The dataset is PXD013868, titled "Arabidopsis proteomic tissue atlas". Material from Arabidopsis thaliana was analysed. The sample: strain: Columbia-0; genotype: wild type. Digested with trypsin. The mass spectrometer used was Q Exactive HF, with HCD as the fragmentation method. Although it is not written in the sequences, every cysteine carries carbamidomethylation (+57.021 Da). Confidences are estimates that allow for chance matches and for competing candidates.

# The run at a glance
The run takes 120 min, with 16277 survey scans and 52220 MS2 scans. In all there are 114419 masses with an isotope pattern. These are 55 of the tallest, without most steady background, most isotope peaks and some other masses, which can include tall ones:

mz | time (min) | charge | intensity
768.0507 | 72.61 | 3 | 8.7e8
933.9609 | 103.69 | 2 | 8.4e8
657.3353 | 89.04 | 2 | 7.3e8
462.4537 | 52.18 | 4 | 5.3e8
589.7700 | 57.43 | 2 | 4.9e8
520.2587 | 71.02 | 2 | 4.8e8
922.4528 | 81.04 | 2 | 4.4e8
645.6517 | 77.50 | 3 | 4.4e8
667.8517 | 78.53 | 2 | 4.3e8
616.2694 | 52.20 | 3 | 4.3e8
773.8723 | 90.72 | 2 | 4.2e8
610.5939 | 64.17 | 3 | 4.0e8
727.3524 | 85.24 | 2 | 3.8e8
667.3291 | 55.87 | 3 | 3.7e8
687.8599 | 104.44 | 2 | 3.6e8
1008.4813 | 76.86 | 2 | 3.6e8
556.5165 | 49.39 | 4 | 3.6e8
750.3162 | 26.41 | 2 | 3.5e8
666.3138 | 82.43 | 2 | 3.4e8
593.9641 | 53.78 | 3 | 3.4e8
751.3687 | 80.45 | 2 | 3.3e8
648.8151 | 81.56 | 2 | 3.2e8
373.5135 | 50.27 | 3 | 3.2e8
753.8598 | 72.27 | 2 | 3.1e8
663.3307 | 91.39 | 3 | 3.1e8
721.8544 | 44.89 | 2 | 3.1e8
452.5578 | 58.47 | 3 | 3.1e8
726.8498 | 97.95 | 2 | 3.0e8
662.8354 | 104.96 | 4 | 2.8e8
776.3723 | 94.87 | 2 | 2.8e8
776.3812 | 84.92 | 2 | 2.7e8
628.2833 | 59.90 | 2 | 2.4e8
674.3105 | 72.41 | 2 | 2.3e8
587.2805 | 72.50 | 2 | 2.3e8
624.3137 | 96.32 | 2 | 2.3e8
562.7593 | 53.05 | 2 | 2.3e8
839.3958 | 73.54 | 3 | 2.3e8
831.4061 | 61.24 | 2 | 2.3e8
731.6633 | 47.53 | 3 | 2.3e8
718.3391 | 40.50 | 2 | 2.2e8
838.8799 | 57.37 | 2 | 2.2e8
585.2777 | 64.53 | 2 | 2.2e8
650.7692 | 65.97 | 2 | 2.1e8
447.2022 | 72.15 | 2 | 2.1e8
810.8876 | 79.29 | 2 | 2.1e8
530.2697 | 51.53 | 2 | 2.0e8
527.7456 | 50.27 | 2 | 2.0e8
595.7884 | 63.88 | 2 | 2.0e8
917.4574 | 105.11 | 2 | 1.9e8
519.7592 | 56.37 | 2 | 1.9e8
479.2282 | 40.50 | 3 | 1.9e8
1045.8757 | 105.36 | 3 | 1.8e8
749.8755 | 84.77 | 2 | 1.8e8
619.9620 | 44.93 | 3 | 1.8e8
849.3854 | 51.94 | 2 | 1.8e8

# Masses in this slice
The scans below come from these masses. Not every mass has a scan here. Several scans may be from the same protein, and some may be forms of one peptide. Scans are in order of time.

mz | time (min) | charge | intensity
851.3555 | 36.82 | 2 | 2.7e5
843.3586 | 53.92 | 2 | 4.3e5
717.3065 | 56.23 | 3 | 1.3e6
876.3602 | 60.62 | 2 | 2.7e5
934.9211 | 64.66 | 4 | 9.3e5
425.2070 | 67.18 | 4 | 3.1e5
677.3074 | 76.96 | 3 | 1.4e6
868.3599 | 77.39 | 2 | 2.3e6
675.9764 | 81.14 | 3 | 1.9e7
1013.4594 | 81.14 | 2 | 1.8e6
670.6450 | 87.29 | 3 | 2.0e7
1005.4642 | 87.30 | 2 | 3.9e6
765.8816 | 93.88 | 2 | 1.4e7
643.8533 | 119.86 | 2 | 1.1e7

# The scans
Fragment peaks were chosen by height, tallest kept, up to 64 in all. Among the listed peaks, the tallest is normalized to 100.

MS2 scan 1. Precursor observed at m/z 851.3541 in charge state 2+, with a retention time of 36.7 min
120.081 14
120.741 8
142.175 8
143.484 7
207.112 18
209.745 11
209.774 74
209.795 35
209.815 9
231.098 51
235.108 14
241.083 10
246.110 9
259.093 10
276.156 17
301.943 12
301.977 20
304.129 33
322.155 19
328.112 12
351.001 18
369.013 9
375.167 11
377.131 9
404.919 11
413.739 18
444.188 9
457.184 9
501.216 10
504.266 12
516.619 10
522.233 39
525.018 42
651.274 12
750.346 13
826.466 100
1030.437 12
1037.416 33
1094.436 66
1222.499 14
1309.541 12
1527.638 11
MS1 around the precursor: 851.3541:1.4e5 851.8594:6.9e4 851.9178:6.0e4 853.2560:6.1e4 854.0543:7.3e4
Best hit: FSSASQGGDDVEAEM[Oxidation]R
P(correct): 99%
Source protein: RING-type E3 ubiquitin transferase (AN1_LOCUS19926, A0A654FUG6)
Peak assignments:
  120.081 Imm-F
  207.112 a2
  235.108 b2
  246.110 internal-SSA
  304.129 b3-H2O
  322.155 y2
  375.167 b4-H2O
  522.233 y4
  651.274 y5
  750.346 y6
  1030.437 y10-CH4SO
  1037.416 y9
  1094.436 y10
  1222.499 y11
  1309.541 y12

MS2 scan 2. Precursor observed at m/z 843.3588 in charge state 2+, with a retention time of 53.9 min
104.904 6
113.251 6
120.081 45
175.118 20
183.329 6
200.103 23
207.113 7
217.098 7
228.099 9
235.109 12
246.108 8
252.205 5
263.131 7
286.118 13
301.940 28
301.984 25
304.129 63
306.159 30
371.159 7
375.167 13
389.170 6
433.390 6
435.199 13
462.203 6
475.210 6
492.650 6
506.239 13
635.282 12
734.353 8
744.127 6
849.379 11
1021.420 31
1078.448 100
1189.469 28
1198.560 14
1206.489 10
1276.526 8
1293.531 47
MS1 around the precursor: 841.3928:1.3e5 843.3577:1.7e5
Compared with scan 1, the neutral mass is about 15.99 Da lighter. Shared peaks include scan 1's b2. Shifted by that mass: scan 1's y2 to 306.159, y4 to 506.239, y5 to 635.282, y6 to 734.353, y9 to 1021.420.
Best hit: FSSASQGGDDVEAEMR
P(correct): 99%
Source protein: RING-type E3 ubiquitin transferase (AN1_LOCUS19926, A0A654FUG6)
Peak assignments:
  120.081 Imm-F
  175.118 y1
  207.113 a2
  217.098 b2-H2O
  228.099 internal-SSA-H2O
  235.109 b2
  246.108 internal-SSA
  304.129 b3-H2O
  306.159 y2
  375.167 b4-H2O
  435.199 y3
  462.203 b5-H2O
  506.239 y4
  635.282 y5
  734.353 y6
  849.379 y7
  1021.420 y9
  1078.448 y10
  1189.469 y11-NH3
  1206.489 y11
  1276.526 y12-NH3
  1293.531 y12

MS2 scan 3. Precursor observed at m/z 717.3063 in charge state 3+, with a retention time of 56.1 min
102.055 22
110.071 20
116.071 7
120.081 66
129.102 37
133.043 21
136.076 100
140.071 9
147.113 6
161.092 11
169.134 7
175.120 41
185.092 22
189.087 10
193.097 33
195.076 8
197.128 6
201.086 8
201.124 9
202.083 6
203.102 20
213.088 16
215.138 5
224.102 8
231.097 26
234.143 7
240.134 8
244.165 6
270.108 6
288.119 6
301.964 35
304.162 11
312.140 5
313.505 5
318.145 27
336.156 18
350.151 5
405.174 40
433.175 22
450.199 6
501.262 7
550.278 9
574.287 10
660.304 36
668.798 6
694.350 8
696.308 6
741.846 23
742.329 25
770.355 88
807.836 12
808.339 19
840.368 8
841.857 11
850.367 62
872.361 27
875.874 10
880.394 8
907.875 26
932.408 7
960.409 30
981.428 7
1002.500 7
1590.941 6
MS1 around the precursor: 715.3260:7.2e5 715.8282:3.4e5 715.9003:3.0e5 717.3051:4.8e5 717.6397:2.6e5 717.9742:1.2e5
Best hit: TSFAEMM[Oxidation]TDDVETSREER
P(correct): 80%
Competing matches: TSFAEM[Oxidation]MTDDVETSREER, 5%
These differ only in where the modification sits.
Source protein: Fimbrin-5 (FIM5, Q9FKI0)
Peak assignments, assuming the first:
  102.055 Imm-E
  120.081 Imm-F
  161.092 a2
  175.120 y1
  189.087 b2
  304.162 y2
  318.145 b3-H2O
  336.156 b3
  668.798 y11^2+
  742.329 y12^2+
  807.836 y13^2+
  808.339 y13^2+ isotope
  840.368 y14-CH4SO^2+
  850.367 b15-H2O^2+
  872.361 y14^2+
  907.875 y15^2+
  981.428 y16^2+

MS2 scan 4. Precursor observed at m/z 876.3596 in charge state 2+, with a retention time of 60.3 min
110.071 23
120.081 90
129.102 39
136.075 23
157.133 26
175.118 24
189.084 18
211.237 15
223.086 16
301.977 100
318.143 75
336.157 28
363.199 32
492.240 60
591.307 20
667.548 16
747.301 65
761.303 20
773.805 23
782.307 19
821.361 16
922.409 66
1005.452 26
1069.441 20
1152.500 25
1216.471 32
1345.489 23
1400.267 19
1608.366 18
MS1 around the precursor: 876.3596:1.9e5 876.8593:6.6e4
Best hit: TSFAEM[Oxidation]M[Oxidation]TDDVETSR
P(correct): 99%
Source protein: Fimbrin-5 (FIM5, Q9FKI0)
Peak assignments:
  120.081 Imm-F
  175.118 y1
  189.084 b2
  318.143 b3-H2O
  336.157 b3
  363.199 y3
  492.240 y4
  591.307 y5
  773.805 y13-NH3^2+
  782.307 y13^2+
  821.361 y7
  922.409 y8
  1069.441 y9
  1216.471 y10

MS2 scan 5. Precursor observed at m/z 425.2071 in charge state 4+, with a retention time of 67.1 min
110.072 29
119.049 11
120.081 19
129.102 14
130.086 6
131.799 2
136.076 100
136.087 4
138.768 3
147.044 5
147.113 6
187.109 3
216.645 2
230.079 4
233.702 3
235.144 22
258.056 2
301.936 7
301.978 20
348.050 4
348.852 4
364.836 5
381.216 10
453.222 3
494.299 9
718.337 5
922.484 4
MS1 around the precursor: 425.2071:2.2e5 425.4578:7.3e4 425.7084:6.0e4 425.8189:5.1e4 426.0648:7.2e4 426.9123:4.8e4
Best hit: YVDNFHQYHLSFK
P(correct): 90%
Source protein: Non-specific phospholipase C3 (NPC3, Q9SRQ6)
Peak assignments:
  110.072 Imm-H
  120.081 Imm-F
  129.102 y1-H2O
  130.086 y1-NH3
  136.076 Imm-Y
  147.113 y1
  230.079 internal-DN
  235.144 a2
  381.216 y3
  494.299 y4
  718.337 y11^2+
  922.484 y7

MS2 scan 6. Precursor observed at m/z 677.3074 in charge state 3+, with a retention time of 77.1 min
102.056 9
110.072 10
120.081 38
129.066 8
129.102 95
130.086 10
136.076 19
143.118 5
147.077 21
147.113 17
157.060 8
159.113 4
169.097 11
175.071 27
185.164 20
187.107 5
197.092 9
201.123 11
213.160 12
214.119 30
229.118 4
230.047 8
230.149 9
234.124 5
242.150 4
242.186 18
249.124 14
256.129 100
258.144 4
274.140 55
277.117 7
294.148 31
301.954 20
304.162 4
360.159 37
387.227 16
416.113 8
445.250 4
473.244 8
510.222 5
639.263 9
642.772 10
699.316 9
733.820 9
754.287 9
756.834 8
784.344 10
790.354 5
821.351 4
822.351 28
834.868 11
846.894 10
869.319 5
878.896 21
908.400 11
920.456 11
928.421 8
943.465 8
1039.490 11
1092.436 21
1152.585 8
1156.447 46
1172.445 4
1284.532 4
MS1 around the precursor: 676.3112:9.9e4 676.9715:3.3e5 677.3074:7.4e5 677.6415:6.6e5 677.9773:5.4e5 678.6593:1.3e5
Best hit: SSVLMDIKPW[Trp->Kynurenin]DDETDM[Oxidation]K
P(correct): 90%
Source protein: Elongation factor 1-delta 2 (At2g18110, Q9SI20)
Peak assignments:
  102.056 Imm-E
  129.102 y1-H2O
  130.086 y1-NH3
  147.077 a2
  147.113 y1
  157.060 b2-H2O
  159.113 internal-SV-CO
  169.097 internal-SV-H2O
  175.071 b2
  185.164 internal-VL-CO
  187.107 internal-SV
  201.123 internal-DI-CO
  213.160 internal-VL
  229.118 internal-DI
  230.149 y2-CH4SO
  242.186 internal-IK
  256.129 b3-H2O
  274.140 b3
  277.117 y2-NH3
  294.148 y2
  360.159 internal-LMD
  387.227 b4
  473.244 internal-LMDI
  510.222 y4
  639.263 y5
  642.772 y10^2+
  699.316 y11^2+
  754.287 y6
  756.834 y12^2+
  790.354 y13-CH4SO^2+
  822.351 y13^2+
  846.894 y14-CH4SO^2+
  869.319 y7
  878.896 y14^2+
  928.421 y15^2+
  1156.447 y9
  1284.532 y10

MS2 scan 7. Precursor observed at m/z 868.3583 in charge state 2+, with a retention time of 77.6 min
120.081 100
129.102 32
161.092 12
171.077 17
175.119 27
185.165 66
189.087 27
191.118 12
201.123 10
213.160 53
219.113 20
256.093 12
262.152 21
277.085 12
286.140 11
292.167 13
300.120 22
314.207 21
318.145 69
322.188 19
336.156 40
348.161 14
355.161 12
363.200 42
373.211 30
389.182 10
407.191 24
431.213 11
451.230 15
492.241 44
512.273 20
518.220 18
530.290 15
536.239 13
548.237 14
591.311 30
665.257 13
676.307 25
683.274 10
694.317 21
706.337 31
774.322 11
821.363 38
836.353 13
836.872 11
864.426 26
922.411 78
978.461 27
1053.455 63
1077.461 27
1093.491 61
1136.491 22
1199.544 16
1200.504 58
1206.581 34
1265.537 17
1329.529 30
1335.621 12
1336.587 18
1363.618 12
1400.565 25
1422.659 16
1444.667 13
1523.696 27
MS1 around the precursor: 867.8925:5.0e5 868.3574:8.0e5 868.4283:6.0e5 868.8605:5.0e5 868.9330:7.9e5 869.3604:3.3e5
Relative to scan 4, the neutral mass is about 16.00 Da lighter. Shared peaks include scan 4's b2, b3, y1, y3, y4, y5, y7 and y8. Shifted by that mass, divided by the ion's charge: scan 4's y9 to 1053.455, y13^2+ to 774.322.
Best hit: TSFAEM[Oxidation]MTDDVETSR
P(correct): 99%
Source protein: Fimbrin-5 (FIM5, Q9FKI0)
Peak assignments:
  120.081 Imm-F
  161.092 a2
  171.077 b2-H2O
  175.119 y1
  189.087 b2
  191.118 internal-FA-CO
  219.113 internal-FA
  262.152 y2
  277.085 internal-EM[Oxidation]
  318.145 b3-H2O
  336.156 b3
  363.200 y3
  389.182 b4-H2O
  407.191 b4
  492.241 y4
  518.220 b5-H2O
  536.239 b5
  591.311 y5
  683.274 b6
  706.337 y6
  774.322 y13^2+
  821.363 y7
  922.411 y8
  1053.455 y9
  1136.491 y10-CH4SO
  1265.537 y11-CH4SO
  1329.529 y11
  1400.565 y12
Another precursor seems to contribute: IVTSEIDNGLNEEFR (2+), giving b2 213.160, b3 314.207, y2 322.188, y3 451.230, y5 694.317, y7 864.426, y8 978.461, y9 1093.491, y10 1206.581, y11 1335.621, y12 1422.659, y13 1523.696

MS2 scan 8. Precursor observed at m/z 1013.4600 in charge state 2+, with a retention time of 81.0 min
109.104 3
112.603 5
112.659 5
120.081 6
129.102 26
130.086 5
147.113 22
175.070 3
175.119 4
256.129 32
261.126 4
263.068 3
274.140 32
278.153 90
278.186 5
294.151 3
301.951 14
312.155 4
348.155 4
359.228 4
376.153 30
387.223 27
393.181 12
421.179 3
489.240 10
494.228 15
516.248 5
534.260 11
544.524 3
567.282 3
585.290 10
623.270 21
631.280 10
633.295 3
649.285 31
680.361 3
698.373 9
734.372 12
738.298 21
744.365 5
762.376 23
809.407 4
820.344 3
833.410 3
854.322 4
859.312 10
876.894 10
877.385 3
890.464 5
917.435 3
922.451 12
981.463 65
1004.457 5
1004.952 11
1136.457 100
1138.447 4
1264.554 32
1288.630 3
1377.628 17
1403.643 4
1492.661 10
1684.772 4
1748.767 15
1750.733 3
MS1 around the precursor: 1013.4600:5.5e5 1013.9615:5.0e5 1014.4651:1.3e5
Against scan 6, the neutral mass is about 3.99 Da lighter. The peaks in common include scan 6's b2, b3, b4 and y1. Shifted by that mass, divided by the ion's charge: that scan's y13^2+ to 820.344, y14^2+ to 876.894.
Best hit: SSVLM[Oxidation]DIKPWDDETDMK
P(correct): 99%
Source protein: Elongation factor 1-delta 2 (At2g18110, Q9SI20)
Peak assignments:
  129.102 y1-H2O
  130.086 y1-NH3
  147.113 y1
  175.070 b2
  256.129 b3-H2O
  261.126 y2-NH3
  263.068 internal-M[Oxidation]D
  274.140 b3
  278.153 y2
  359.228 a4
  376.153 y3-NH3
  387.223 b4
  393.181 y3
  489.240 internal-LM[Oxidation]DI
  494.228 y4
  516.248 b5-H2O
  534.260 b5
  585.290 b6-CH4SO
  623.270 y5
  631.280 b6-H2O
  649.285 b6
  698.373 b7-CH4SO
  734.372 a7
  738.298 y6
  744.365 b7-H2O
  762.376 b7
  820.344 y13^2+
  876.894 y14^2+
  890.464 b8
  981.463 precursor-CH4SO^2+
  1004.457 precursor-H2O^2+
  1004.952 precursor-NH3^2+
  1136.457 y9
  1264.554 y10
  1288.630 b11
  1377.628 y11
  1403.643 b12
  1492.661 y12
  1684.772 b15-CH4SO
  1748.767 b15

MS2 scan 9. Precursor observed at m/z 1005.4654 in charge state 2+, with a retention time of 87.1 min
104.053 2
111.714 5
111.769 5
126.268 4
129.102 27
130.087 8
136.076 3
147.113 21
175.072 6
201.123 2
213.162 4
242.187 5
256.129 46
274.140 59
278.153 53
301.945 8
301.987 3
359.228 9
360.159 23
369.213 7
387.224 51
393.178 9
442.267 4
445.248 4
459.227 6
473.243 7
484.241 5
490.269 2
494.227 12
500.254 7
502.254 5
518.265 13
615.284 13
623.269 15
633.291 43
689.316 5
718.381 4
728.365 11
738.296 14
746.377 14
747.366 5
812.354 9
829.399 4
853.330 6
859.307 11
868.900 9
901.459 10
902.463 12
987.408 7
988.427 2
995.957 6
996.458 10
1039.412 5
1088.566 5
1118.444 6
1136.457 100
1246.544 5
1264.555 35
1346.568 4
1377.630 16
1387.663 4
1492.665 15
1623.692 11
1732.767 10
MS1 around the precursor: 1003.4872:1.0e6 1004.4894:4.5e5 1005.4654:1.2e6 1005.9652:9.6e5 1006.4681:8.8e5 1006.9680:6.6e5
Against scan 8, the neutral mass is about 15.99 Da lighter. Recurring here: that scan's y3, y4, y5, y6, y9, y10, y11 and y12. Shifted by that mass: scan 8's b5 to 518.265, b6 to 633.291, b7 to 746.377, b12 to 1387.663, b15 to 1732.767.
Best hit: SSVLMDIKPWDDETDMK
P(correct): 99%
Source protein: Elongation factor 1-delta 2 (At2g18110, Q9SI20)
Peak assignments:
  104.053 Imm-M
  129.102 y1-H2O
  130.087 y1-NH3
  147.113 y1
  175.072 b2
  213.162 internal-VL
  242.187 internal-IK
  256.129 b3-H2O
  274.140 b3
  278.153 y2
  359.228 a4
  360.159 internal-LMD
  369.213 b4-H2O
  387.224 b4
  393.178 y3
  459.227 internal-VLMD
  473.243 internal-LMDI
  490.269 a5
  494.227 y4
  500.254 b5-H2O
  518.265 b5
  615.284 b6-H2O
  623.269 y5
  633.291 b6
  689.316 y11^2+
  718.381 a7
  728.365 b7-H2O
  738.296 y6
  746.377 b7
  812.354 y13^2+
  853.330 y7
  868.900 y14^2+
  996.458 precursor-H2O^2+
  1039.412 y8
  1118.444 y9-H2O
  1136.457 y9
  1246.544 y10-H2O
  1264.555 y10
  1377.630 y11
  1387.663 b12
  1492.665 y12
  1623.692 y13
  1732.767 b15

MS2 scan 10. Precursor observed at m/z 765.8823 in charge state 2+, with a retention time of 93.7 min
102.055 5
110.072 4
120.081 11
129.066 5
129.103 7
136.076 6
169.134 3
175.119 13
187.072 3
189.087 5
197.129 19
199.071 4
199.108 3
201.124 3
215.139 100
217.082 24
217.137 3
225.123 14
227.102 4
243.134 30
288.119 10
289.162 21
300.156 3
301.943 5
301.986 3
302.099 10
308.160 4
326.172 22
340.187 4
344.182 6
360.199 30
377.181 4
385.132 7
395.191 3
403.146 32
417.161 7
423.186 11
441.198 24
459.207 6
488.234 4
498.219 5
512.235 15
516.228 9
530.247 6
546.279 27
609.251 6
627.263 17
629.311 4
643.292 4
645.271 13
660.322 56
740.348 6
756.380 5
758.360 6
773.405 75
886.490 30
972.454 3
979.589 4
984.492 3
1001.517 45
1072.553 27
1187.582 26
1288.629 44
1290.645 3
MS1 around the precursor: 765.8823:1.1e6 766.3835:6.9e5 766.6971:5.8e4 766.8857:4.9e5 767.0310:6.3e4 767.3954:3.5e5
Best hit: EITDADILNWANR
P(correct): 99%
Source protein: Fimbrin-5 (FIM5, Q9FKI0)
Peak assignments:
  102.055 a1
  175.119 y1
  187.072 internal-DA
  189.087 internal-TD-CO
  199.071 internal-TD-H2O
  215.139 a2
  217.082 internal-TD
  225.123 b2-H2O
  243.134 b2
  288.119 internal-TDA
  289.162 y2
  300.156 internal-ADI
  302.099 internal-DAD
  326.172 b3-H2O
  344.182 b3
  360.199 y3
  403.146 internal-TDAD
  441.198 b4-H2O
  459.207 b4
  512.235 b5-H2O
  530.247 b5
  546.279 y4
  627.263 b6-H2O
  643.292 y5-NH3
  645.271 b6
  660.322 y5
  740.348 b7-H2O
  756.380 y6-NH3
  758.360 b7
  773.405 y6
  886.490 y7
  984.492 y8-NH3
  1001.517 y8
  1072.553 y9
  1187.582 y10
  1288.629 y11

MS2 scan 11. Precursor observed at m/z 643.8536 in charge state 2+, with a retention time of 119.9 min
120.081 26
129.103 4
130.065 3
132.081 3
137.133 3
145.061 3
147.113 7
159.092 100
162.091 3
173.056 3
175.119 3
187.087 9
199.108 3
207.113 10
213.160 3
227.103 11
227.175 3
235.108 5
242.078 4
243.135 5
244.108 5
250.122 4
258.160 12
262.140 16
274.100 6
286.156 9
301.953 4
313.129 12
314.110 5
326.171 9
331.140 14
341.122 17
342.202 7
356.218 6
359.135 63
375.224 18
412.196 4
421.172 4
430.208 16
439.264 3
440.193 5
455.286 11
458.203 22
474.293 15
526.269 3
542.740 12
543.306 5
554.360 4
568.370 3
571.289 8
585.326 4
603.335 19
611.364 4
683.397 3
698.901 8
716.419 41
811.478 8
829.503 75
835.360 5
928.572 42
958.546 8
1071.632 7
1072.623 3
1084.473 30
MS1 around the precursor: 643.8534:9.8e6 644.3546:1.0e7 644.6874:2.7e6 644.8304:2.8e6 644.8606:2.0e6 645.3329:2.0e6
Best hit: N[Deamidated]GWVLLEVLDK
P(correct): 99%
Source protein: Fimbrin-5 (FIM5, Q9FKI0) (or a close relative)
Peak assignments:
  129.103 y1-H2O
  145.061 a2
  147.113 y1
  159.092 Imm-W
  173.056 b2
  213.160 internal-VL
  227.175 internal-LL
  243.135 internal-LE
  244.108 internal-GW
  258.160 internal-WV-CO
  262.140 y2
  286.156 internal-WV
  331.140 a3
  341.122 b3-H2O
  342.202 internal-LEV
  356.218 internal-LLE
  359.135 b3
  375.224 y3
  430.208 a4
  440.193 b4-H2O
  455.286 internal-VLLE
  458.203 b4
  474.293 y4
  571.289 b5
  585.326 y5-H2O
  603.335 y5
  716.419 y6
  829.503 y7
  928.572 y8

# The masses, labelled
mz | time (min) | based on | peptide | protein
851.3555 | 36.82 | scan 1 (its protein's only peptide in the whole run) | FSSASQGGDDVEAEM[Oxidation]R | RING-type E3 ubiquitin transferase (A0A654FUG6) (rests on one peptide)
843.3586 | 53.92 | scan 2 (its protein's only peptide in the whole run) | FSSASQGGDDVEAEMR | RING-type E3 ubiquitin transferase (A0A654FUG6) (rests on one peptide)
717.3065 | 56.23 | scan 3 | TSFAEMM[Oxidation]TDDVETSREER (site uncertain) | FIM5
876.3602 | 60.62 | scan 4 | TSFAEM[Oxidation]M[Oxidation]TDDVETSR | FIM5
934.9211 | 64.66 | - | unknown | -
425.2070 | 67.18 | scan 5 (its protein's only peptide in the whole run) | YVDNFHQYHLSFK | NPC3 (rests on one peptide)
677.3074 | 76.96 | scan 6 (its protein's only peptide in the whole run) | SSVLMDIKPW[Trp->Kynurenin]DDETDM[Oxidation]K | At2g18110 (rests on one peptide)
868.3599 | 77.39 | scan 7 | TSFAEM[Oxidation]MTDDVETSR | FIM5
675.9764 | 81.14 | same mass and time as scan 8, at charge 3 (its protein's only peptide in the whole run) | SSVLM[Oxidation]DIKPWDDETDMK | At2g18110 (rests on one peptide)
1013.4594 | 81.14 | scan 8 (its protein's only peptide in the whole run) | SSVLM[Oxidation]DIKPWDDETDMK | At2g18110 (rests on one peptide)
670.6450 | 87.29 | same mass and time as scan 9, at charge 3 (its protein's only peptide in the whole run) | SSVLMDIKPWDDETDMK | At2g18110 (rests on one peptide)
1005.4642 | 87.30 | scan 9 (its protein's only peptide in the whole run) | SSVLMDIKPWDDETDMK | At2g18110 (rests on one peptide)
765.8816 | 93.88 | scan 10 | EITDADILNWANR | FIM5
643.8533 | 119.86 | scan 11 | N[Deamidated]GWVLLEVLDK | FIM5 (or a close relative)

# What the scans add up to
- Scans 3, 4, 7, 10 and 11: 4 peptides of Fimbrin-5 (FIM5, Q9FKI0). These scans cover residues 379-396, 420-430 and 513-525 of its 687 residues. 1 of the peptides could also come from a close relative.